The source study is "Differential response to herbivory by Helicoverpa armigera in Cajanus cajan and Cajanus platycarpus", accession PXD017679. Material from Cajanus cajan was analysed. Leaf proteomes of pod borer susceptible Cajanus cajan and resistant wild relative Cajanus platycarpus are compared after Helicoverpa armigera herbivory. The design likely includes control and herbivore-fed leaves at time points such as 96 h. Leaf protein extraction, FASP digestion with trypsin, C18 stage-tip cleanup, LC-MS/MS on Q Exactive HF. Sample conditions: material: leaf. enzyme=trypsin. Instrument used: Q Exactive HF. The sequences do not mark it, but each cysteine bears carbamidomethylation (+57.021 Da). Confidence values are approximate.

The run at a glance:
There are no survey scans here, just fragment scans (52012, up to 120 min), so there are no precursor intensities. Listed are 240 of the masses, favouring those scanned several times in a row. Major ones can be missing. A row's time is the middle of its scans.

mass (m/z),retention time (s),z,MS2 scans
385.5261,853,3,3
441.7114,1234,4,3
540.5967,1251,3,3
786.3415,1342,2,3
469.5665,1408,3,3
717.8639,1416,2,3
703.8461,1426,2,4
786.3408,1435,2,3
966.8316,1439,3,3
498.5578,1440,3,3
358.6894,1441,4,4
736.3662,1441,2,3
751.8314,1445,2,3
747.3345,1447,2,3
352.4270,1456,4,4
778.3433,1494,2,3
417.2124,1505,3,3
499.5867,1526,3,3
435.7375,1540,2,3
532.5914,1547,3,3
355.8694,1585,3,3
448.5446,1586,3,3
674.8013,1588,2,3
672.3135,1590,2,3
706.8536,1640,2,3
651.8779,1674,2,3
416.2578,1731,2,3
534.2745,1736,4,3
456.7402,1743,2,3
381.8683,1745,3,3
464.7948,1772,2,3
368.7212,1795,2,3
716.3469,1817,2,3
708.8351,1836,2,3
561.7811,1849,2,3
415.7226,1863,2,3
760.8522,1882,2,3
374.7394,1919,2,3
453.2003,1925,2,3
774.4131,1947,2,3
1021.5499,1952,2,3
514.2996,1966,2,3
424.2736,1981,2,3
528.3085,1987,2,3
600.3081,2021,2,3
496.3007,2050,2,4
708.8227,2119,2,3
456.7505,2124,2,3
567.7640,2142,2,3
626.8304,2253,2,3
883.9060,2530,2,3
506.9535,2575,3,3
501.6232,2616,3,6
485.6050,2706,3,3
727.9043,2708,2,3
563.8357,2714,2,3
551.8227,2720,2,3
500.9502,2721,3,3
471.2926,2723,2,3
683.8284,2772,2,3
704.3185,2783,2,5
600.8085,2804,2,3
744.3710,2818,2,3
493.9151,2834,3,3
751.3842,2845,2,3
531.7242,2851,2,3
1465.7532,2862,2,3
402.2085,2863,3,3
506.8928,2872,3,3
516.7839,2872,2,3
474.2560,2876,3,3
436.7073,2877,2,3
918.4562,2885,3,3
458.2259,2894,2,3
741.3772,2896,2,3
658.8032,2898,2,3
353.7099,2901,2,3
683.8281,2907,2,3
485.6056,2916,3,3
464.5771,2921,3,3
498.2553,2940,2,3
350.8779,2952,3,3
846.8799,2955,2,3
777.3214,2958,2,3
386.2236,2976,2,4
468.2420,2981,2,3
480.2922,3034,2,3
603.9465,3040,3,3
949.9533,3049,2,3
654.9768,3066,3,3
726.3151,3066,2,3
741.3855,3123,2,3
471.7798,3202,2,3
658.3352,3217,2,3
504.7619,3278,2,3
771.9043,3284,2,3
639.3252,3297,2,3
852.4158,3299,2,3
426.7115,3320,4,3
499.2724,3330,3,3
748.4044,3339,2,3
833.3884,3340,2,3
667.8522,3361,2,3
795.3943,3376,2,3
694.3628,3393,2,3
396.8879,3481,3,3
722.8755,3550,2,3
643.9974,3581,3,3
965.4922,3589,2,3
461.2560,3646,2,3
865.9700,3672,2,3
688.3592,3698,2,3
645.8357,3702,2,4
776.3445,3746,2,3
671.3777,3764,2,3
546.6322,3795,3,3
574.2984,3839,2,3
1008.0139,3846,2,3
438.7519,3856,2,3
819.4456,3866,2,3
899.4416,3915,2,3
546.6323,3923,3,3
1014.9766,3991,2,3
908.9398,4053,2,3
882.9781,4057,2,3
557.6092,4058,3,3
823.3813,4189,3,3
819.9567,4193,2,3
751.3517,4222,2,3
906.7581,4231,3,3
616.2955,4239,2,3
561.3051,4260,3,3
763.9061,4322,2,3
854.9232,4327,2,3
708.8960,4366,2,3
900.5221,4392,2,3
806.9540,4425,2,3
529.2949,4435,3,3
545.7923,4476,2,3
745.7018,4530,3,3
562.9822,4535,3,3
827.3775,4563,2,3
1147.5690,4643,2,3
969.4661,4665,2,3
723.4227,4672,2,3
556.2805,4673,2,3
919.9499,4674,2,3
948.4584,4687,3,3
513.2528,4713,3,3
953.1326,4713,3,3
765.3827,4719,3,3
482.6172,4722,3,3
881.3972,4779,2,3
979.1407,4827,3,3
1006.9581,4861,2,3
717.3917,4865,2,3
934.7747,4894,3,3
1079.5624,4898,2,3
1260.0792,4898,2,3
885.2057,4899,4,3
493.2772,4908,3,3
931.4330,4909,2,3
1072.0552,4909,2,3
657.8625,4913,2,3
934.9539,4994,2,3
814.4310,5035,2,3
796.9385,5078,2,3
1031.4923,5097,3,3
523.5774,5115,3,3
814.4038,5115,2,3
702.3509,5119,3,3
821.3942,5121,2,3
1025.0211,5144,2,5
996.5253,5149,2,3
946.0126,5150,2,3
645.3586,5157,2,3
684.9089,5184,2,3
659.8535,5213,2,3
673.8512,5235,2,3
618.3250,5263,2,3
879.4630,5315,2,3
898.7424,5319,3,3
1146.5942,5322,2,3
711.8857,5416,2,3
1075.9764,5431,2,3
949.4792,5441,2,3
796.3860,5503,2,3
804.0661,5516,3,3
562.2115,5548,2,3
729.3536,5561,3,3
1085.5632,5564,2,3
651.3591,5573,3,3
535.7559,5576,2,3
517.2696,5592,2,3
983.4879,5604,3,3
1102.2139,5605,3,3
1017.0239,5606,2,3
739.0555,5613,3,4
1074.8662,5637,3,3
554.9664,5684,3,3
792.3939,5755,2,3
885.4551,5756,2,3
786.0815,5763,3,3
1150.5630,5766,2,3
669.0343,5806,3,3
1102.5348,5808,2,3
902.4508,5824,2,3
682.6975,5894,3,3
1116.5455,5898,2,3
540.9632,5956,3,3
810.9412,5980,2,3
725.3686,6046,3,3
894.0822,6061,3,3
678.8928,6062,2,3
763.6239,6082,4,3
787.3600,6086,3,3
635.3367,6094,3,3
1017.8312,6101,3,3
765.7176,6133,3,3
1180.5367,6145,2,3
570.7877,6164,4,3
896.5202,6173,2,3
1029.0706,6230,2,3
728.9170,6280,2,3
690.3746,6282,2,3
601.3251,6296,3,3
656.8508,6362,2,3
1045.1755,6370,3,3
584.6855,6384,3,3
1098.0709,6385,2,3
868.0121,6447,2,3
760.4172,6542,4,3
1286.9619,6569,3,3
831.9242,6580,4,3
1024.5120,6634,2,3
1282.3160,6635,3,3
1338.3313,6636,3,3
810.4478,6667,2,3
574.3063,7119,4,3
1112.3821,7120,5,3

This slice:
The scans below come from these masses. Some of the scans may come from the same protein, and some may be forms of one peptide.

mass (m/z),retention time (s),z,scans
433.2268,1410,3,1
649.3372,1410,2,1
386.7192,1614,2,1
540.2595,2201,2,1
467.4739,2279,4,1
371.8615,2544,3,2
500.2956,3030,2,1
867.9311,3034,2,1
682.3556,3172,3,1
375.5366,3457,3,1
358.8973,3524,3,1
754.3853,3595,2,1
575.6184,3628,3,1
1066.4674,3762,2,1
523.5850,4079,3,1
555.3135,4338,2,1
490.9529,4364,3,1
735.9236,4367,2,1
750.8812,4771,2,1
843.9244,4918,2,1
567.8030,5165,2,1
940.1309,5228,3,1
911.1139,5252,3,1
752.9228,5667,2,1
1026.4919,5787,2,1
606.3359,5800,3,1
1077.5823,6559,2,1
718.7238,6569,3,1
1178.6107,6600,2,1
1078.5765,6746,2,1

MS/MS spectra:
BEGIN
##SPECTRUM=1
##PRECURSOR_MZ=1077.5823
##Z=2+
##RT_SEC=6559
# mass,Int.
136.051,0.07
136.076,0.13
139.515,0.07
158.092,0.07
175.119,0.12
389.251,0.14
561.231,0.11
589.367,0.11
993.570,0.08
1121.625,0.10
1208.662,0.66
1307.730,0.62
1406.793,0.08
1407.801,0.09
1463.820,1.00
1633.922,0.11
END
Sequences that fit:
1. VSYGNGIGVVSQQLYTVLTR (very strong)
Source protein: Branched-chain-amino-acid aminotransferase (KK1_044734, A0A151QVL0)
Fragment matches: 136.076 (imm(Y)), 158.092 (y1-NH3), 175.119 (y1), 389.251 (y3), 561.231 (b6-NH3), 589.367 (y5), 993.570 (y8), 1121.625 (y9), 1208.662 (y10), 1307.730 (y11), 1406.793 (y12), 1407.801 (y12 M+1), 1463.820 (y13), 1633.922 (y15)

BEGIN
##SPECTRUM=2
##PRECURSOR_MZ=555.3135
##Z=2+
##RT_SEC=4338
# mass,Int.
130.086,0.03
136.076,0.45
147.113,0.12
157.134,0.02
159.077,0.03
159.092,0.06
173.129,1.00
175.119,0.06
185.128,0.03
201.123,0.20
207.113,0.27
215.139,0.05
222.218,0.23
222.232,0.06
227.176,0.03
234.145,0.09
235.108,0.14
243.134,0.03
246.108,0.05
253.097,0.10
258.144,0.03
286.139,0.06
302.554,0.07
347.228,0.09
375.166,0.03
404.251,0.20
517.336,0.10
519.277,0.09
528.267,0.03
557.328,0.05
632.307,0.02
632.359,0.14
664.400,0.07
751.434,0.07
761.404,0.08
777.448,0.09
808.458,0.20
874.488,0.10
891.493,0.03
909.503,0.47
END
Sequences that fit:
1. SITGSFIGSIK (very strong)
Source protein: Cinnamyl alcohol dehydrogenase (KK1_008055, A0A151U7Q1)
Fragment matches: 130.086 (y1-NH3), 147.113 (y1), 159.077 (internal TG), 173.129 (a2), 201.123 (b2), 207.113 (internal SF-CO), 215.139 (internal IT), 235.108 (internal SF), 246.108 (internal TGS), 258.144 (internal IGS), 347.228 (y3), 404.251 (y4), 517.336 (y5), 664.400 (y6), 751.434 (y7), 808.458 (y8), 891.493 (y9-H2O), 909.503 (y9)

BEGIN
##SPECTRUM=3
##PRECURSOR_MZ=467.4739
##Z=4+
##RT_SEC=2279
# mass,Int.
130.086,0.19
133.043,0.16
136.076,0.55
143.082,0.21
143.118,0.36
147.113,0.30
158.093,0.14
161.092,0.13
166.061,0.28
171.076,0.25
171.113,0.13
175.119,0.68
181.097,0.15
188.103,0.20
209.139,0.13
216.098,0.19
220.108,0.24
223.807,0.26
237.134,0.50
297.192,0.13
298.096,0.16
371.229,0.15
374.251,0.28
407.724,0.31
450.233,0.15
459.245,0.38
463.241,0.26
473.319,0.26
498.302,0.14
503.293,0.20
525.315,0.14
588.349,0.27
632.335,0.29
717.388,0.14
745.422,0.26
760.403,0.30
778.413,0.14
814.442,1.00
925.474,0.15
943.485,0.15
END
Sequences that fit:
1. VHYCGICHSDLHQIK (weak)
Source protein: Cinnamyl alcohol dehydrogenase (KK1_008055, A0A151U7Q1), if the peptide is right
Fragment matches: 130.086 (y1-NH3), 133.043 (imm(C(cam))), 136.076 (imm(Y)), 147.113 (y1), 209.139 (a2), 237.134 (b2), 371.229 (y3-NH3), 525.315 (y4)
Another precursor seems to contribute: NTAGIEPEDVAKR, charge 3, m/z 467.24; its peaks: 175.119 (y1), 216.098 (b2), 374.251 (y3), 473.319 (y4), 588.349 (y5), 717.388 (y6), 814.442 (y7), 943.485 (y8)

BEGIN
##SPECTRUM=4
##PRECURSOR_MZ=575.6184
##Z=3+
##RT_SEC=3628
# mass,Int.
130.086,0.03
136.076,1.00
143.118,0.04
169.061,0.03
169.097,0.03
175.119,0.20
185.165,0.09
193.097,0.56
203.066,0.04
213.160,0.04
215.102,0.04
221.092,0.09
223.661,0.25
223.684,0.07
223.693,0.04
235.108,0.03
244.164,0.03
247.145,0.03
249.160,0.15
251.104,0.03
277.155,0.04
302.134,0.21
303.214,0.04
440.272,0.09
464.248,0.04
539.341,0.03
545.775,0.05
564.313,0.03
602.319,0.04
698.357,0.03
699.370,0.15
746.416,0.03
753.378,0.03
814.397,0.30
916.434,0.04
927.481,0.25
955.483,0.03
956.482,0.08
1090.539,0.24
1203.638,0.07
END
Sequences that fit:
1. GYSDVLYLDCVHKR (very strong)
Source protein: Branched-chain-amino-acid aminotransferase (KK1_044734, A0A151QVL0)
Fragment matches: 136.076 (imm(Y)), 175.119 (y1), 185.165 (internal VL-CO), 193.097 (a2), 203.066 (internal SD), 213.160 (internal VL), 215.102 (internal DV), 221.092 (b2), 249.160 (internal LY-CO), 251.104 (internal YS), 277.155 (internal LY), 302.134 (internal SDV), 303.214 (y2), 440.272 (y3), 464.248 (y7++), 539.341 (y4), 545.775 (y8++), 602.319 (y9++), 699.370 (y5), 814.397 (y6), 927.481 (y7), 1090.539 (y8), 1203.638 (y9)

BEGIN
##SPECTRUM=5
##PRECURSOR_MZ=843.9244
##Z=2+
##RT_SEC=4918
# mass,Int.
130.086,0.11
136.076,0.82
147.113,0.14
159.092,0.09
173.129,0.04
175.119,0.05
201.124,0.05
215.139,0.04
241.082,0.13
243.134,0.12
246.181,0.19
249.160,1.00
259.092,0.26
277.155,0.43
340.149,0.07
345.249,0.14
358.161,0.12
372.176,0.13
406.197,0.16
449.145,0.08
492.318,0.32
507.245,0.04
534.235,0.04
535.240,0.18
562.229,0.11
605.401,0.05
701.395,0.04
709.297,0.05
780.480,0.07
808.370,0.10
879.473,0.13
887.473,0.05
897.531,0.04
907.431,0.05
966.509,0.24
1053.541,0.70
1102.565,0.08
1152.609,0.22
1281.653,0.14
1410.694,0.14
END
Sequences that fit:
1. YLEEVSSCNIFVVK (very strong)
Source protein: Branched-chain-amino-acid aminotransferase (KK1_044734, A0A151QVL0)
Fragment matches: 130.086 (y1-NH3), 136.076 (imm(Y)), 147.113 (y1), 215.139 (internal LE-CO), 241.082 (internal EE-H2O), 243.134 (internal LE), 246.181 (y2), 249.160 (a2), 259.092 (internal EE), 277.155 (b2), 340.149 (internal EEV-H2O), 345.249 (y3), 358.161 (internal EEV), 372.176 (internal LEE), 406.197 (b3), 449.145 (internal SSCN), 492.318 (y4), 507.245 (a4), 535.240 (b4), 605.401 (y5), 808.370 (b7), 879.473 (y7), 966.509 (y8), 1053.541 (y9), 1152.609 (y10), 1281.653 (y11), 1410.694 (y12)

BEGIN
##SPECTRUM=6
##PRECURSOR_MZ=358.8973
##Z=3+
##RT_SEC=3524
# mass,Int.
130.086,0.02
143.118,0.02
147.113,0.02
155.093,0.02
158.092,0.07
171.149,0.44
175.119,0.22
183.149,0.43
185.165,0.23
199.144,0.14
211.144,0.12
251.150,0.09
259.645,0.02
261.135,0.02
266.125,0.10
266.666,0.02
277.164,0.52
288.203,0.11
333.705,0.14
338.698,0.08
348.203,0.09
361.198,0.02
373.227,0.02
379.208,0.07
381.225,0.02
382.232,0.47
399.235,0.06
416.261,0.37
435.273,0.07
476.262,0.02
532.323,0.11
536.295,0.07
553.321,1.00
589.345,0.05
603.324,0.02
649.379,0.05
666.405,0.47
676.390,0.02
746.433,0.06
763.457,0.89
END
Sequences that fit:
1. VVIPLHQLR (very strong)
Source protein: GEM-like protein 1 (KK1_009258, A0A151TSL8)
Fragment matches: 158.092 (y1-NH3), 171.149 (a2), 175.119 (y1), 183.149 (internal IP-CO), 199.144 (b2), 211.144 (internal IP), 251.150 (internal LH), 266.125 (internal HQ), 277.164 (y4++), 288.203 (y2), 333.705 (y5++), 348.203 (internal PLH), 379.208 (internal LHQ), 382.232 (y6++), 399.235 (y3-NH3), 416.261 (y3), 476.262 (internal PLHQ), 536.295 (y4-NH3), 553.321 (y4), 589.345 (internal PLHQL), 649.379 (y5-NH3), 666.405 (y5), 746.433 (y6-NH3), 763.457 (y6)

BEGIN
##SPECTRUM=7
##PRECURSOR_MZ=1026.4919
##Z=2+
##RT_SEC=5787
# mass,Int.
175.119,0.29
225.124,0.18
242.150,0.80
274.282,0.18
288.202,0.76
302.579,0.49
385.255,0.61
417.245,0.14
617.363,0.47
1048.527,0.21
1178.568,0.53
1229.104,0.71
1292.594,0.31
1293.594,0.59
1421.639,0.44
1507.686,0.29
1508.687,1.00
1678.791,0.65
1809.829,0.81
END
Sequences that fit:
1. LQMGLSQ[Deamidated]DEMNWTVELR via the M+1 peak (weak)
2. LQMGLSQDEMNWTVELR via the M+2 peak (very weak)
3. LQMGLSQDEMN[Deamidated]WTVELR via the M+1 peak (very weak)
A deamidated peptide is hard to tell from a heavier isotope of the unmodified one.
Source protein: Branched-chain-amino-acid aminotransferase (KK1_044734, A0A151QVL0)
Fragment matches, taking the likeliest candidate: 175.119 (y1), 225.124 (b2-NH3), 242.150 (b2), 288.202 (y2), 417.245 (y3), 617.363 (y5), 1048.527 (y8), 1292.594 (y10), 1293.594 (y10 M+1), 1421.639 (y11), 1508.687 (y12), 1678.791 (y14), 1809.829 (y15)

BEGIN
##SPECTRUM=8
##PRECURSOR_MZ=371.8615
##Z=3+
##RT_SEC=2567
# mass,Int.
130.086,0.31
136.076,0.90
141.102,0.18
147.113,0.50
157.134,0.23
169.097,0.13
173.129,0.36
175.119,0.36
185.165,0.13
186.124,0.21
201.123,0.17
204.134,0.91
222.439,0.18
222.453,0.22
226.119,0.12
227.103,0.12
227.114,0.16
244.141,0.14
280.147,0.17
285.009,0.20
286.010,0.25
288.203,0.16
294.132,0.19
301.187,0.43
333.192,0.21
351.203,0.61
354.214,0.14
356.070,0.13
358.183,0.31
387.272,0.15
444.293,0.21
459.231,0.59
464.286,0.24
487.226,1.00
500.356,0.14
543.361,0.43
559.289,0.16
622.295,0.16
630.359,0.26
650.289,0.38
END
Sequences that fit:
1. SRNEYLFGK (very strong)
Source protein: Xyloglucan endotransglucosylase/hydrolase (KK1_045221, A0A151QUG5)
Fragment matches: 130.086 (y1-NH3), 136.076 (imm(Y)), 147.113 (y1), 186.124 (y2-H2O), 204.134 (y2), 227.114 (b2-NH3), 244.141 (b2), 333.192 (y3-H2O), 351.203 (y3), 358.183 (b3), 459.231 (a4), 464.286 (y4), 487.226 (b4), 622.295 (a5), 650.289 (b5)

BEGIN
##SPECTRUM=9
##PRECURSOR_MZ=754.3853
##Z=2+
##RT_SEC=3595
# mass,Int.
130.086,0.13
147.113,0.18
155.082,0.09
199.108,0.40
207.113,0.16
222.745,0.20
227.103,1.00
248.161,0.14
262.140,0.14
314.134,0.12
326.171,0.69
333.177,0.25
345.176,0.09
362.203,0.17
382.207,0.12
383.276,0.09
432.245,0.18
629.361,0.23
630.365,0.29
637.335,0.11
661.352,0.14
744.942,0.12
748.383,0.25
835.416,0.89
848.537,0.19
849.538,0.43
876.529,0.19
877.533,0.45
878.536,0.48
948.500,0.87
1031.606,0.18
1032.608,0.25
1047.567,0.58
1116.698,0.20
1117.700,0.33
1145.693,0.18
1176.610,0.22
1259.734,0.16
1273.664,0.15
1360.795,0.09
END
Sequences that fit:
1. FSPEVISSTQVADK (very strong)
Source protein: phosphomevalonate kinase (KK1_009087, A0A151TS76)
Fragment matches: 130.086 (y1-NH3), 147.113 (y1), 207.113 (a2), 262.140 (y2), 314.134 (internal SPE), 326.171 (internal PEV), 333.177 (y3), 432.245 (y4), 637.335 (y12++), 661.352 (y6), 748.383 (y7), 835.416 (y8), 948.500 (y9), 1047.567 (y10), 1176.610 (y11), 1273.664 (y12)
Another precursor seems to contribute: IIREPGPLPGINTK, charge 2, m/z 752.95; its peaks: 248.161 (y2), 362.203 (y3), 383.276 (b3), 629.361 (y6), 876.529 (b8)

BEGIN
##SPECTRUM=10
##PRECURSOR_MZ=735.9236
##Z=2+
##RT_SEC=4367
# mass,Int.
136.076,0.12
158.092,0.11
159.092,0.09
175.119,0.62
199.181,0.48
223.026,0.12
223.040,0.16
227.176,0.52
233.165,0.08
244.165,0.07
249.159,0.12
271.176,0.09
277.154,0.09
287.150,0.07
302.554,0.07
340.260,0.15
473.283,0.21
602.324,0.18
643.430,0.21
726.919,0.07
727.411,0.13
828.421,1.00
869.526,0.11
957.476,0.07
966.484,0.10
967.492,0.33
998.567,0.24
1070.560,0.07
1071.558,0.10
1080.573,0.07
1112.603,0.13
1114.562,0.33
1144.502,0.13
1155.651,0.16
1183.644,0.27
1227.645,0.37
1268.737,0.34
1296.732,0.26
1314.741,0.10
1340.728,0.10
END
Sequences that fit:
1. ILLFRPEENALR (strong)
2. LLLFRPEENAIR (very weak)
The I/L forms fit the peaks equally well.
Source protein: Branched-chain-amino-acid aminotransferase (KK1_044734, A0A151QVL0)
Fragment matches, taking the likeliest candidate: 158.092 (y1-NH3), 175.119 (y1), 199.181 (a2), 227.176 (b2), 271.176 (y2-NH3), 340.260 (b3), 473.283 (y4), 602.324 (y5), 643.430 (b5), 726.919 (parent-H2O++), 727.411 (parent-NH3++), 828.421 (y7), 869.526 (b7), 967.492 (y8-NH3), 998.567 (b8), 1112.603 (b9), 1114.562 (y9-NH3), 1155.651 (a10), 1183.644 (b10), 1227.645 (y10-NH3), 1268.737 (a11), 1296.732 (b11), 1340.728 (y11-NH3)

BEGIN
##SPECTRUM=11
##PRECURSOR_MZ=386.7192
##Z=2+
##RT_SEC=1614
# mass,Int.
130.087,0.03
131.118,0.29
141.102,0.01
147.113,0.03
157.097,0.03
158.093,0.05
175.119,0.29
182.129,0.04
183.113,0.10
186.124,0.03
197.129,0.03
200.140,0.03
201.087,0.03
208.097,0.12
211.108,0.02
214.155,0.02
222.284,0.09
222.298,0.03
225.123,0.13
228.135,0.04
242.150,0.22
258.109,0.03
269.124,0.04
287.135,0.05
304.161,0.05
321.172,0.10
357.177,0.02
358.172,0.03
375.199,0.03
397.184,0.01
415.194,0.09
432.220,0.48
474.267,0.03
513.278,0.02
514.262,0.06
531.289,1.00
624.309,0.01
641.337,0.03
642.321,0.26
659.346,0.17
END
Sequences that fit:
1. LQVGAER (very strong)
Source protein: Branched-chain-amino-acid aminotransferase (KK1_044734, A0A151QVL0)
Fragment matches: 157.097 (internal VG), 158.093 (y1-NH3), 175.119 (y1), 200.140 (internal QV-CO), 201.087 (internal AE), 214.155 (a2), 225.123 (b2-NH3), 228.135 (internal QV), 242.150 (b2), 258.109 (internal GAE), 287.135 (y2-NH3), 304.161 (y2), 321.172 (y6-H2O++), 357.177 (internal VGAE), 358.172 (y3-NH3), 375.199 (y3), 415.194 (y4-NH3), 432.220 (y4), 513.278 (y5-H2O), 514.262 (y5-NH3), 531.289 (y5), 641.337 (y6-H2O), 642.321 (y6-NH3), 659.346 (y6)

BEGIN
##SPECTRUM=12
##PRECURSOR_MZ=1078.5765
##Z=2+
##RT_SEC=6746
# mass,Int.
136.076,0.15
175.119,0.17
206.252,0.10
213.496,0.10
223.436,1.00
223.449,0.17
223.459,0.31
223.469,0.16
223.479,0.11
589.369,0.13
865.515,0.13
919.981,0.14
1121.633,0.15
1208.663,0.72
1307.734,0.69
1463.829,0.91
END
Sequences that fit:
1. VSYGN[Deamidated]GIGVVSQQLYTVLTR via the M+1 peak (strong)
Source protein: Branched-chain-amino-acid aminotransferase (KK1_044734, A0A151QVL0)
Fragment matches: 136.076 (imm(Y)), 175.119 (y1), 589.369 (y5), 865.515 (y7), 1121.633 (y9), 1208.663 (y10), 1307.734 (y11), 1463.829 (y13)

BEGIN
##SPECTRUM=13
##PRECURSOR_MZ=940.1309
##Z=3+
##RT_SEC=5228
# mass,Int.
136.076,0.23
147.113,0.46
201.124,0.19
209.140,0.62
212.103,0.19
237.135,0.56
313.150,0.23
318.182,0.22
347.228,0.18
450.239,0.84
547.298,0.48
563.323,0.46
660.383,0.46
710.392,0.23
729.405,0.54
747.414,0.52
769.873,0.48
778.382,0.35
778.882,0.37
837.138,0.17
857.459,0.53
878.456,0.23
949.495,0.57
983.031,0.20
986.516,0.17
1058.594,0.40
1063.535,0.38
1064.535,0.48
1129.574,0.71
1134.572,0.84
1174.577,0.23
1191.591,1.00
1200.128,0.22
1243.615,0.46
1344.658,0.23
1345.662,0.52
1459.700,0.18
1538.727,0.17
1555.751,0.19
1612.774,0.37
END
Sequences that fit: unknown

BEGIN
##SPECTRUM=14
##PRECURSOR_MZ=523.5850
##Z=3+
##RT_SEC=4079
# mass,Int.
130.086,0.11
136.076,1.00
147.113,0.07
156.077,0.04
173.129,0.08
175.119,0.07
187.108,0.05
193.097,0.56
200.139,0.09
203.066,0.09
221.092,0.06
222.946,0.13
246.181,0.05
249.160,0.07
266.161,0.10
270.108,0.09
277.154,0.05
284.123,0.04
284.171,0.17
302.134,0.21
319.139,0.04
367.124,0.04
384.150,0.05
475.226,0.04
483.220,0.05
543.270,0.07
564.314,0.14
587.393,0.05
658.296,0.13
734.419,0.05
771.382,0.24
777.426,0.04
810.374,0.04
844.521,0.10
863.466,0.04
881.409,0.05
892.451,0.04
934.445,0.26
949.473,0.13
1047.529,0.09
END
Relative to scan 4, the neutral mass is about 156.10 Da lighter. Recurring here: that scan's b2. Moved by the same mass: scan 4's y2 to 147.113 (y1 here), y3 to 284.171 (y2 here), y5 to 543.270 (y4 here), y6 to 658.296 (y5 here), y7 to 771.382 (y6 here).
Sequences that fit:
1. GYSDVLYLDCVHK (very strong)
Source protein: Branched-chain-amino-acid aminotransferase (KK1_044734, A0A151QVL0)
Fragment matches: 130.086 (y1-NH3), 136.076 (imm(Y)), 147.113 (y1), 193.097 (a2), 203.066 (internal SD), 221.092 (b2), 249.160 (internal LY-CO), 266.161 (y2-H2O), 277.154 (internal LY), 284.123 (internal SDV-H2O), 284.171 (y2), 302.134 (internal SDV), 543.270 (y4), 658.296 (y5), 771.382 (y6), 934.445 (y7), 1047.529 (y8)

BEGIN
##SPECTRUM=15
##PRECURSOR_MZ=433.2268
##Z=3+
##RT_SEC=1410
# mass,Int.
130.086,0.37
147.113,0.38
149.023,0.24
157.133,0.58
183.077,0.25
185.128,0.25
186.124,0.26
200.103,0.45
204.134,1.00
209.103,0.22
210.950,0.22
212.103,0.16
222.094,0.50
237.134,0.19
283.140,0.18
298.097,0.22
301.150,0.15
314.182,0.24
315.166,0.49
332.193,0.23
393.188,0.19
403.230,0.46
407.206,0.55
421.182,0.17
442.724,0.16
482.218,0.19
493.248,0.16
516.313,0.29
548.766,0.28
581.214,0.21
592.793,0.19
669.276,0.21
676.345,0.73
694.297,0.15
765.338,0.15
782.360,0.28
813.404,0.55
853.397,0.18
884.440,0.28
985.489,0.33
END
Sequences that fit:
1. IAQTAHCIAQGK (very strong)
Source protein: phosphomevalonate kinase (KK1_009087, A0A151TS76)
Fragment matches: 130.086 (y1-NH3), 147.113 (y1), 157.133 (a2), 185.128 (b2), 186.124 (y2-H2O), 200.103 (internal AQ), 204.134 (y2), 209.103 (internal AH), 283.140 (internal AQT-H2O), 298.097 (internal HC), 301.150 (internal AQT), 314.182 (y3-H2O), 315.166 (y3-NH3), 332.193 (y3), 403.230 (y4), 407.206 (y7++), 442.724 (y8++), 482.218 (internal AHCI), 493.248 (y9++), 516.313 (y5), 548.766 (y10-NH3++), 592.793 (y11++), 676.345 (y6), 765.338 (b7-NH3), 782.360 (b7), 813.404 (y7), 884.440 (y8), 985.489 (y9)

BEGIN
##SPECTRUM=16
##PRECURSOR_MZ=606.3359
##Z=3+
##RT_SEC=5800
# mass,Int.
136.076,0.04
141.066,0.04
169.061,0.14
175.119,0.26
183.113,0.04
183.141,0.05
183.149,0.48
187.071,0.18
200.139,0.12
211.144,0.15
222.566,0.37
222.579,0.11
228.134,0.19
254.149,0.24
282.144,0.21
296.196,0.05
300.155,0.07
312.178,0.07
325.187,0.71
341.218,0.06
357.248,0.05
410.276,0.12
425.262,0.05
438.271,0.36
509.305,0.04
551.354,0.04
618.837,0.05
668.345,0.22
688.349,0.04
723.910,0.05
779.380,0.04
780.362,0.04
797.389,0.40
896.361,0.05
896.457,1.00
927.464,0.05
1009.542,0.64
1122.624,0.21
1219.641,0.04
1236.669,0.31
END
Sequences that fit:
1. EGLAPINLIVENELHR (very strong)
Source protein: Branched-chain-amino-acid aminotransferase (KK1_044734, A0A151QVL0)
Fragment matches: 169.061 (b2-H2O), 175.119 (y1), 183.149 (internal PI-CO), 187.071 (b2), 200.139 (internal IN-CO), 211.144 (internal PI), 228.134 (internal IN), 282.144 (b3-H2O), 300.155 (b3), 312.178 (y2), 325.187 (internal PIN), 341.218 (internal INL), 425.262 (y3), 438.271 (internal PINL), 551.354 (internal PINLI), 618.837 (y10++), 668.345 (y5), 723.910 (y12++), 779.380 (y6-H2O), 780.362 (y6-NH3), 797.389 (y6), 896.457 (y7), 1009.542 (y8), 1122.624 (y9), 1219.641 (y10-NH3), 1236.669 (y10)

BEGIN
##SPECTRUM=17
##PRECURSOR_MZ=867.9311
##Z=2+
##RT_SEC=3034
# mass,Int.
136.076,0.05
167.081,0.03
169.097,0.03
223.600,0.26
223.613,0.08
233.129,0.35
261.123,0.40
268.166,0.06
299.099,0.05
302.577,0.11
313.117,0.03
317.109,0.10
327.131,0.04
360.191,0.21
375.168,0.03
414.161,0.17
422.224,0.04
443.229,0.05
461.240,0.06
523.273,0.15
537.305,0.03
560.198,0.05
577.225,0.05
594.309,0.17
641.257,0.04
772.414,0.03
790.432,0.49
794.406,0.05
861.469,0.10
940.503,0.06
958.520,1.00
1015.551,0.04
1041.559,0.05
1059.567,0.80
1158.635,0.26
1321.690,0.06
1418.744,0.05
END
Sequences that fit:
1. DSNPYVTPAPVATSSTK (very strong)
Source protein: GEM-like protein 1 (KK1_009258, A0A151TSL8)
Fragment matches: 136.076 (imm(Y)), 169.097 (internal PA), 233.129 (internal PY-CO), 261.123 (internal PY), 268.166 (internal APV), 299.099 (b3-H2O), 317.109 (b3), 360.191 (internal PYV), 375.168 (internal NPY), 414.161 (b4), 422.224 (y4), 461.240 (internal PYVT), 523.273 (y5), 537.305 (internal PAPVAT), 560.198 (b5-NH3), 577.225 (b5), 594.309 (y6), 772.414 (y8-H2O), 790.432 (y8), 861.469 (y9), 940.503 (y10-H2O), 958.520 (y10), 1041.559 (y11-H2O), 1059.567 (y11), 1158.635 (y12), 1321.690 (y13), 1418.744 (y14)

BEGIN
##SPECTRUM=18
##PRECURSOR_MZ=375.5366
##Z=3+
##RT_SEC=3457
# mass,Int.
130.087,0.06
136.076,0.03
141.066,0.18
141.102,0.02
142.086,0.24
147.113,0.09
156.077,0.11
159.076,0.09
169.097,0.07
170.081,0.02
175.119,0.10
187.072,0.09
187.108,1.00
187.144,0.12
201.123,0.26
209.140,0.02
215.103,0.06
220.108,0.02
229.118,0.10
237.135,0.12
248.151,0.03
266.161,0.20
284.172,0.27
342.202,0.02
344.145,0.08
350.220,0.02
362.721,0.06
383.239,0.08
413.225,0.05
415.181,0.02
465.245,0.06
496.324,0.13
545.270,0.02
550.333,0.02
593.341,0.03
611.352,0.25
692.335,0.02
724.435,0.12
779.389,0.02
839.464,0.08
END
Sequences that fit:
1. DVADLDLVHK (very strong)
Source protein: phosphomevalonate kinase (KK1_009087, A0A151TS76)
Fragment matches: 130.087 (y1-NH3), 147.113 (y1), 159.076 (internal AD-CO), 187.072 (internal AD), 187.108 (a2), 201.123 (internal DL-CO), 209.140 (internal VH-CO), 215.103 (b2), 229.118 (internal DL), 237.135 (internal VH), 266.161 (y2-H2O), 284.172 (y2), 342.202 (internal LDL), 344.145 (internal DLD), 350.220 (internal LVH), 362.721 (y6++), 383.239 (y3), 415.181 (internal ADLD), 465.245 (internal DLVH), 496.324 (y4), 593.341 (y5-H2O), 611.352 (y5), 724.435 (y6), 839.464 (y7)

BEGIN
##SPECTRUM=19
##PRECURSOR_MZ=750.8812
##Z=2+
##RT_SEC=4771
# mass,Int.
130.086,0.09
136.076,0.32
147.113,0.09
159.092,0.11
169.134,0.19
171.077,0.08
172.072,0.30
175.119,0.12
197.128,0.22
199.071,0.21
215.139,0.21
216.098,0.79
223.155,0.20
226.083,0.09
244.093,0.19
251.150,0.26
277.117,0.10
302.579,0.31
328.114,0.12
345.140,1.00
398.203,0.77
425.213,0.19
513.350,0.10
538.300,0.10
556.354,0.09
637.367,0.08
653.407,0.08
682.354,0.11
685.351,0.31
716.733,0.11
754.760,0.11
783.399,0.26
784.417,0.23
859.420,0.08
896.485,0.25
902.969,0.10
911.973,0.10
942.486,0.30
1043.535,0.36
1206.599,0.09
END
Sequences that fit:
1. TNEITSAVSSIHIE (very strong)
Source protein: phosphomevalonate kinase (KK1_009087, A0A151TS76)
Fragment matches: 197.128 (internal IT-H2O), 199.071 (b2-NH3), 215.139 (internal IT), 216.098 (b2), 223.155 (internal IH-CO), 226.083 (internal NE-H2O), 244.093 (internal NE), 251.150 (internal IH), 328.114 (b3-NH3), 345.140 (b3), 398.203 (y3), 425.213 (internal SSIH), 685.351 (y6), 784.417 (y7), 942.486 (y9), 1043.535 (y10)

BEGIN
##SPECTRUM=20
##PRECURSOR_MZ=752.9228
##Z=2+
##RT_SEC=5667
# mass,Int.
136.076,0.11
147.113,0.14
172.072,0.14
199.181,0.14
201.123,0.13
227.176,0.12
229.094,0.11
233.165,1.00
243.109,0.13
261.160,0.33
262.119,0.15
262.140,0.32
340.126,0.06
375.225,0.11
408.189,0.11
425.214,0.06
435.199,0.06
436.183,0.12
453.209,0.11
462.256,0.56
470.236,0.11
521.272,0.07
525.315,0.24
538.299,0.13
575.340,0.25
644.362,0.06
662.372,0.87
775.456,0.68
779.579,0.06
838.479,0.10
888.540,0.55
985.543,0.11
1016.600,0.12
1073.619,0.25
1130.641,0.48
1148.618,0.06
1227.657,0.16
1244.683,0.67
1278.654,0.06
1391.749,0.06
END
Sequences that fit:
1. IFNGGQLLSLSLDK (very strong)
Source protein: a variant or close relative of Xyloglucan endotransglucosylase/hydrolase (KK1_045221, A0A151QUG5)
Fragment matches: 147.113 (y1), 172.072 (internal NG), 199.181 (internal LL-CO), 201.123 (internal LS), 227.176 (internal LL), 229.094 (internal NGG), 233.165 (a2), 243.109 (internal GGQ), 261.160 (b2), 262.119 (internal FN), 262.140 (y2), 375.225 (y3), 462.256 (y4), 575.340 (y5), 644.362 (y6-H2O), 662.372 (y6), 775.456 (y7), 888.540 (y8), 1016.600 (y9), 1073.619 (y10), 1227.657 (y12-NH3), 1244.683 (y12), 1391.749 (y13)

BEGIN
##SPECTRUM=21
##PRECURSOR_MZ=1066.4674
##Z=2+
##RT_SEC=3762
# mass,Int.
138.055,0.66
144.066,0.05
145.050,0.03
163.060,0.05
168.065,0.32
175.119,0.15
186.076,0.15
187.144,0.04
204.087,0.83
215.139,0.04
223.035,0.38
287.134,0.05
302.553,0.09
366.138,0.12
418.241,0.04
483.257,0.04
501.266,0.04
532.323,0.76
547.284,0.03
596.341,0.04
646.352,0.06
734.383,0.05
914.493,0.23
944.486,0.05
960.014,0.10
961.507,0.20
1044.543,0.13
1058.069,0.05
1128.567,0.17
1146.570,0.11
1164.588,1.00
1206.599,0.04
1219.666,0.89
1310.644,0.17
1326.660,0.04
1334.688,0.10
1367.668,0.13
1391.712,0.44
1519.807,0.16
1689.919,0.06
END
Sequences that fit: unassigned
Part of the spectrum fits: TLTQGLKGDPTYLVVEKDR, charge 2, m/z 1067.08; its peaks: 175.119 (y1), 215.139 (b2), 418.241 (y3), 501.266 (b5), 547.284 (y4), 646.352 (y5), 914.493 (b9), 1219.666 (y10), 1334.688 (y11), 1391.712 (y12), 1519.807 (y13), 1689.919 (y15)

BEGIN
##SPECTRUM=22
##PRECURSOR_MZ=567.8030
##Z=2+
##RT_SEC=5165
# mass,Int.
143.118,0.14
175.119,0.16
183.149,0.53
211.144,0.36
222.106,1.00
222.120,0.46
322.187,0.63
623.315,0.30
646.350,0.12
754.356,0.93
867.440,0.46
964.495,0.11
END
Sequences that fit:
1. GLPLMVSDFR (very strong)
Source protein: UDP-glucuronate decarboxylase (KK1_006856, A0A151U4M8)
Fragment matches: 143.118 (a2), 175.119 (y1), 183.149 (internal LP-CO), 211.144 (internal LP), 322.187 (y2), 623.315 (y5), 754.356 (y6), 867.440 (y7), 964.495 (y8)

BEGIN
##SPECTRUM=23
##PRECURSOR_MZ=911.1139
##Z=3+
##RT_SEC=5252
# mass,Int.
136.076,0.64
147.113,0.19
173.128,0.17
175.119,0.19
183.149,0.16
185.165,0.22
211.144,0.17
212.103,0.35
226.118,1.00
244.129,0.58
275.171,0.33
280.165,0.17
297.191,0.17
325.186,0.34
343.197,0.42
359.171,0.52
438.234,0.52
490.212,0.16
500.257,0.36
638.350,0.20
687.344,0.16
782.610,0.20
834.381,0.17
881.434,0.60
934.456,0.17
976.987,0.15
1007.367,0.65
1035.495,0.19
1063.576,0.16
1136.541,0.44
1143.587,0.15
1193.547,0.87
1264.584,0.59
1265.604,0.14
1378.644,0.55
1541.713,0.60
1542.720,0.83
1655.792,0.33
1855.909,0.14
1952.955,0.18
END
Sequences that fit:
1. AATVYGDTPSIIYNQTTFTWSHTR via the M+1 peak (strong)
Source protein: a variant or close relative of 2-succinylbenzoate--CoA ligase (KK1_029990, A0A151S0Q7)
Fragment matches: 136.076 (imm(Y)), 175.119 (y1), 226.118 (b3-H2O), 244.129 (b3), 325.186 (b4-H2O), 343.197 (b4), 500.257 (y4), 934.456 (y7), 1035.495 (y8), 1136.541 (y9), 1264.584 (y10), 1378.644 (y11), 1541.713 (y12), 1542.720 (y12 M+1)

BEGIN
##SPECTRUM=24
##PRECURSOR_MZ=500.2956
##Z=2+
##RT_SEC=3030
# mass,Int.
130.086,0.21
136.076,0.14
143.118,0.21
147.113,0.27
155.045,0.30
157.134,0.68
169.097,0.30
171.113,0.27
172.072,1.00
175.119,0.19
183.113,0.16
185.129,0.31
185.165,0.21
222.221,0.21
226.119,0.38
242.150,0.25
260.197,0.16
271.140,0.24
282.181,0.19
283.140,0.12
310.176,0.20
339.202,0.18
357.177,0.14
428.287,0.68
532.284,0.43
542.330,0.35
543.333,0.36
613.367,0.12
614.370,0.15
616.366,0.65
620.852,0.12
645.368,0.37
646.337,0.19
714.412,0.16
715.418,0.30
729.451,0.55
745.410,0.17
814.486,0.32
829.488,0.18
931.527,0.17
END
Sequences that fit:
1. GNVISTPAIK (very strong)
Source protein: Branched-chain-amino-acid aminotransferase (KK1_044734, A0A151QVL0)
Fragment matches: 130.086 (y1-NH3), 147.113 (y1), 155.045 (b2-NH3), 172.072 (b2), 260.197 (y2), 271.140 (b3), 282.181 (internal PAI), 357.177 (internal STPA), 428.287 (y4), 616.366 (y6), 729.451 (y7)

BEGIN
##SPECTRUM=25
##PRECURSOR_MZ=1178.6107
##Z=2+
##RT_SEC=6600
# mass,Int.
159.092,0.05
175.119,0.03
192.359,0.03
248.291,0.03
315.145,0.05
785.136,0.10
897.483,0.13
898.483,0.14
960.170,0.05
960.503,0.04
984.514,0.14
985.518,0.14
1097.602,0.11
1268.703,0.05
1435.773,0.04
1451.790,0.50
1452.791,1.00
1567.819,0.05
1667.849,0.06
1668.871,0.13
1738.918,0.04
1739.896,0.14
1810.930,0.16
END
Sequences that fit:
1. TTVGWAATDPSGILSPYTFTLR via the M+2 peak (strong)
Source protein: Cinnamyl alcohol dehydrogenase (KK1_008055, A0A151U7Q1)
Fragment matches: 159.092 (imm(W)), 175.119 (y1), 315.145 (internal GWA), 897.483 (y7), 898.483 (y7 M+1), 984.514 (y8), 985.518 (y8 M+1), 1097.602 (y9), 1451.790 (y13), 1452.791 (y13 M+1), 1667.849 (y15), 1738.918 (y16)

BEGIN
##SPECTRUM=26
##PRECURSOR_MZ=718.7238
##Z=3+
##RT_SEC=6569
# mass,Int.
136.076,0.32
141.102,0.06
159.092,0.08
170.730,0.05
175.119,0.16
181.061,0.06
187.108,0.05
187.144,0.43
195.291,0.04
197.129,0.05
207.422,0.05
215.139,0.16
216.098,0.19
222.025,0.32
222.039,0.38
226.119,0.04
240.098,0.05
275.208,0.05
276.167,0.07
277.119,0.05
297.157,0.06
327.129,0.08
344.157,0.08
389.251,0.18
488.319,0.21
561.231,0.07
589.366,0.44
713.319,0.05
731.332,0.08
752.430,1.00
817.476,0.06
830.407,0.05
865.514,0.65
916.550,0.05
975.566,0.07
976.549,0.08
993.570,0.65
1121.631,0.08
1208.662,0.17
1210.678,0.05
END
Same neutral mass as scan 1, in a different charge state and at about the same time. The peaks in common include that scan's y1, y3, y5, y8, y9 and y10.
Sequences that fit:
1. VSYGNGIGVVSQQLYTVLTR (very strong)
Source protein: Branched-chain-amino-acid aminotransferase (KK1_044734, A0A151QVL0)
Fragment matches: 136.076 (imm(Y)), 175.119 (y1), 187.108 (b2), 187.144 (internal LT-CO), 197.129 (internal LT-H2O), 215.139 (internal LT), 216.098 (internal SQ), 276.167 (y2), 344.157 (internal SQQ), 389.251 (y3), 488.319 (y4), 561.231 (b6-NH3), 589.366 (y5), 731.332 (b8-NH3), 752.430 (y6), 830.407 (b9-NH3), 865.514 (y7), 975.566 (y8-H2O), 976.549 (y8-NH3), 993.570 (y8), 1121.631 (y9), 1208.662 (y10)

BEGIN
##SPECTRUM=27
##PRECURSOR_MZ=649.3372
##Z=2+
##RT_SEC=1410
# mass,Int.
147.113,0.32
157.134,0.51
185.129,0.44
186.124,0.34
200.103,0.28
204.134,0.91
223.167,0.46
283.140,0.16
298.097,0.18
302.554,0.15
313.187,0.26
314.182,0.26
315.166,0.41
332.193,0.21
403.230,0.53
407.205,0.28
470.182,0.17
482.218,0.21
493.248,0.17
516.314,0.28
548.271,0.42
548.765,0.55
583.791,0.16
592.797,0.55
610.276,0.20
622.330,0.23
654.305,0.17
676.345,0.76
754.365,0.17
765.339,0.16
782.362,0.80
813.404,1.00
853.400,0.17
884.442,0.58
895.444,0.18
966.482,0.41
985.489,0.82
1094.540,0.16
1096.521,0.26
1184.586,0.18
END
The same neutral mass as scan 15, at another charge and at about the same time. The peaks in common include scan 15's y5, y6, y7, y7++, y8, y9, y9++ and y11++.
Sequences that fit:
1. IAQTAHCIAQGK (very strong)
Source protein: phosphomevalonate kinase (KK1_009087, A0A151TS76)
Fragment matches: 147.113 (y1), 157.134 (a2), 185.129 (b2), 186.124 (y2-H2O), 200.103 (internal AQ), 204.134 (y2), 298.097 (internal HC), 313.187 (b3), 314.182 (y3-H2O), 315.166 (y3-NH3), 332.193 (y3), 403.230 (y4), 407.205 (y7++), 470.182 (internal TAHC), 482.218 (internal AHCI), 493.248 (y9++), 516.314 (y5), 548.271 (y10-H2O++), 548.765 (y10-NH3++), 583.791 (y11-H2O++), 592.797 (y11++), 622.330 (b6), 676.345 (y6), 754.365 (a7), 765.339 (b7-NH3), 782.362 (b7), 813.404 (y7), 884.442 (y8), 895.444 (b8), 966.482 (b9), 985.489 (y9), 1094.540 (b10), 1096.521 (y10-NH3), 1184.586 (y11)

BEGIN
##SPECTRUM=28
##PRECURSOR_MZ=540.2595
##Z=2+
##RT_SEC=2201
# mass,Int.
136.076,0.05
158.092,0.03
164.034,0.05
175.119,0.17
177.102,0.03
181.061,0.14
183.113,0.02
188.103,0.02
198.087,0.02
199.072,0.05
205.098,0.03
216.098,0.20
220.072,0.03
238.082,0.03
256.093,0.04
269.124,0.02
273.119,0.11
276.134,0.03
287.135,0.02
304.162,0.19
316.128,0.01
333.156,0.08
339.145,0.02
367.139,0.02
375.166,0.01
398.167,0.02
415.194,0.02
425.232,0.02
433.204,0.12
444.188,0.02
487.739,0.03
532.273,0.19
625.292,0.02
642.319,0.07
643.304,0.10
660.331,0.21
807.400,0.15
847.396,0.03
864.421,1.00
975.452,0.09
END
Sequences that fit:
1. SQGFQVEER (very strong)
Source protein: Branched-chain-amino-acid aminotransferase (KK1_044734, A0A151QVL0)
Fragment matches: 158.092 (y1-NH3), 175.119 (y1), 177.102 (internal GF-CO), 188.103 (a2), 198.087 (b2-H2O), 199.072 (b2-NH3), 205.098 (internal GF), 216.098 (b2), 256.093 (b3-NH3), 273.119 (b3), 276.134 (internal FQ), 287.135 (y2-NH3), 304.162 (y2), 333.156 (internal QGF), 415.194 (y3-H2O), 433.204 (y3), 487.739 (y8-H2O++), 532.273 (y4), 642.319 (y5-H2O), 643.304 (y5-NH3), 660.331 (y5), 807.400 (y6), 847.396 (y7-NH3), 864.421 (y7), 975.452 (y8-NH3)

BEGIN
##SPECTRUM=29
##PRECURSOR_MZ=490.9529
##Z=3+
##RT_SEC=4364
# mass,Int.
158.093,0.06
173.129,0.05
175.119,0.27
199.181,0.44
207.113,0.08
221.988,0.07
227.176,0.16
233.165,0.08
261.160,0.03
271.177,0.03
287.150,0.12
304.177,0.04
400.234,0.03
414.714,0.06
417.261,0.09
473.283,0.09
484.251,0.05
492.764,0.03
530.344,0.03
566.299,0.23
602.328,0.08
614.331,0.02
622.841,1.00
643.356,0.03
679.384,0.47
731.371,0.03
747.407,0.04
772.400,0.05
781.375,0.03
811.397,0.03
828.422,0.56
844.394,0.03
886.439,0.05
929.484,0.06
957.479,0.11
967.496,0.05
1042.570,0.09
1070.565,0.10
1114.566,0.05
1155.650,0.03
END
Same neutral mass as scan 10, at another charge and at about the same time. Recurring here: that scan's b2, y1, y4, y5 and y7.
Sequences that fit:
1. ILLFRPEENALR (strong)
2. LLLFRPEENAIR (very weak)
The I/L forms fit the peaks equally well.
Source protein: Branched-chain-amino-acid aminotransferase (KK1_044734, A0A151QVL0)
Fragment matches, taking the likeliest candidate: 158.093 (y1-NH3), 175.119 (y1), 199.181 (a2), 227.176 (b2), 233.165 (internal LF-CO), 261.160 (internal LF), 271.177 (y2-NH3), 304.177 (internal FR), 414.714 (y7++), 417.261 (internal LFR), 473.283 (y4), 484.251 (y8-NH3++), 492.764 (y8++), 530.344 (internal LLFR), 566.299 (y9++), 602.328 (y5), 614.331 (y10-NH3++), 622.841 (y10++), 679.384 (y11++), 731.371 (y6), 811.397 (y7-NH3), 828.422 (y7), 967.496 (y8-NH3), 1114.566 (y9-NH3)

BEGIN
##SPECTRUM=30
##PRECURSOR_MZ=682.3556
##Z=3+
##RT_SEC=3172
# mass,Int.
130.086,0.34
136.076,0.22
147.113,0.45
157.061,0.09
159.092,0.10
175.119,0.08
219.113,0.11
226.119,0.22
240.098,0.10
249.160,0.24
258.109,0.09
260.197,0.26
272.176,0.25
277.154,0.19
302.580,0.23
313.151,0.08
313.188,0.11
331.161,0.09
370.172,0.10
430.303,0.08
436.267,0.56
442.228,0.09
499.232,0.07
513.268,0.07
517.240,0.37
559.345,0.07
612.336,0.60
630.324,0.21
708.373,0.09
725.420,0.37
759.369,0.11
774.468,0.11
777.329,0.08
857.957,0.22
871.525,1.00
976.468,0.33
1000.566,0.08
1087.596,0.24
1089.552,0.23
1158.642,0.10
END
Sequences that fit:
1. SDKWIEQASEPSKEAVIK (very strong)
Source protein: phosphomevalonate kinase (KK1_009087, A0A151TS76)
Fragment matches: 130.086 (y1-NH3), 147.113 (y1), 159.092 (imm(W)), 240.098 (internal EQ-H2O), 258.109 (internal EQ), 260.197 (y2), 313.151 (b3-H2O), 313.188 (internal PSK), 331.161 (b3), 430.303 (y4), 436.267 (y8++), 442.228 (internal IEQA), 499.232 (b4-H2O), 513.268 (internal PSKEA), 517.240 (b4), 559.345 (y5), 612.336 (internal PSKEAV), 630.324 (b5), 708.373 (y13++), 759.369 (b6), 774.468 (y7), 857.957 (y15++), 871.525 (y8), 1000.566 (y9), 1087.596 (y10), 1158.642 (y11)

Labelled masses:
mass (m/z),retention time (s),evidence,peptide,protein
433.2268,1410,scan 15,IAQTAHCIAQGK,phosphomevalonate kinase (A0A151TS76)
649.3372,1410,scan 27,IAQTAHCIAQGK,phosphomevalonate kinase (A0A151TS76)
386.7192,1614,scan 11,LQVGAER,Branched-chain-amino-acid aminotransferase (A0A151QVL0)
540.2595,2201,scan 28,SQGFQVEER,Branched-chain-amino-acid aminotransferase (A0A151QVL0)
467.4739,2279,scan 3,VHYCGICHSDLHQIK (uncertain),"Cinnamyl alcohol dehydrogenase (A0A151U7Q1), if the peptide is right"
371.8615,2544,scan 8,SRNEYLFGK,Xyloglucan endotransglucosylase/hydrolase (A0A151QUG5)
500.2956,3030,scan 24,GNVISTPAIK,Branched-chain-amino-acid aminotransferase (A0A151QVL0)
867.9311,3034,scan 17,DSNPYVTPAPVATSSTK,GEM-like protein 1 (A0A151TSL8)
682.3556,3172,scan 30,SDKWIEQASEPSKEAVIK,phosphomevalonate kinase (A0A151TS76)
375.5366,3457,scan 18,DVADLDLVHK,phosphomevalonate kinase (A0A151TS76)
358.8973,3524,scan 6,VVIPLHQLR,GEM-like protein 1 (A0A151TSL8)
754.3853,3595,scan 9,FSPEVISSTQVADK,phosphomevalonate kinase (A0A151TS76)
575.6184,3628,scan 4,GYSDVLYLDCVHKR,Branched-chain-amino-acid aminotransferase (A0A151QVL0)
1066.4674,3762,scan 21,no label,-
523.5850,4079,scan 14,GYSDVLYLDCVHK,Branched-chain-amino-acid aminotransferase (A0A151QVL0)
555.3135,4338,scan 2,SITGSFIGSIK,Cinnamyl alcohol dehydrogenase (A0A151U7Q1)
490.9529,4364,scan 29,ILLFRPEENALR,Branched-chain-amino-acid aminotransferase (A0A151QVL0)
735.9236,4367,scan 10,ILLFRPEENALR,Branched-chain-amino-acid aminotransferase (A0A151QVL0)
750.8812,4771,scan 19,TNEITSAVSSIHIE,phosphomevalonate kinase (A0A151TS76)
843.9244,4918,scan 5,YLEEVSSCNIFVVK,Branched-chain-amino-acid aminotransferase (A0A151QVL0)
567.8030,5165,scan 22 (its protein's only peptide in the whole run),GLPLMVSDFR,UDP-glucuronate decarboxylase (A0A151U4M8) (rests on one peptide)
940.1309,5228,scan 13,no label,-
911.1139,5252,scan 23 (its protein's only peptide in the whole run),AATVYGDTPSIIYNQTTFTWSHTR via the M+1 peak,a variant or close relative of 2-succinylbenzoate--CoA ligase (A0A151S0Q7) (rests on one peptide)
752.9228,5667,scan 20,IFNGGQLLSLSLDK,a variant or close relative of Xyloglucan endotransglucosylase/hydrolase (A0A151QUG5)
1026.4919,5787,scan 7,LQMGLSQ[Deamidated]DEMNWTVELR via the M+1 peak (uncertain),Branched-chain-amino-acid aminotransferase (A0A151QVL0)
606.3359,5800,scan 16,EGLAPINLIVENELHR,Branched-chain-amino-acid aminotransferase (A0A151QVL0)
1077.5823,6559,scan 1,VSYGNGIGVVSQQLYTVLTR,Branched-chain-amino-acid aminotransferase (A0A151QVL0)
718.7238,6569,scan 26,VSYGNGIGVVSQQLYTVLTR,Branched-chain-amino-acid aminotransferase (A0A151QVL0)
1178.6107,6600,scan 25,TTVGWAATDPSGILSPYTFTLR via the M+2 peak,Cinnamyl alcohol dehydrogenase (A0A151U7Q1)
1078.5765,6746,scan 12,VSYGN[Deamidated]GIGVVSQQLYTVLTR via the M+1 peak,Branched-chain-amino-acid aminotransferase (A0A151QVL0)

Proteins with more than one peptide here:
- Scans 1, 4, 5, 7, 10, 11, 12, 14, 16, 24, 26, 28 and 29: 10 peptides of Branched-chain-amino-acid aminotransferase (KK1_044734, A0A151QVL0). These scans cover residues 145-163, 233-248, 277-314, 332-340 and 375-411 of its 411 residues.
- Scans 2 and 25: 2 peptides of Cinnamyl alcohol dehydrogenase (KK1_008055, A0A151U7Q1). These scans cover residues 9-30 and 294-304 of its 358 residues. Scan 3 may belong here too.
- Scans 6 and 17: 2 peptides of GEM-like protein 1 (KK1_009258, A0A151TSL8). These scans cover residues 82-98 and 224-232 of its 280 residues.
- Scans 8 and 20: 2 peptides of Xyloglucan endotransglucosylase/hydrolase (KK1_045221, A0A151QUG5) or of its close relatives.
- Scans 9, 15, 18, 19, 27 and 30: 5 peptides of phosphomevalonate kinase (KK1_009087, A0A151TS76). These scans cover residues 205-226, 246-259, 364-381 and 482-495 of its 495 residues.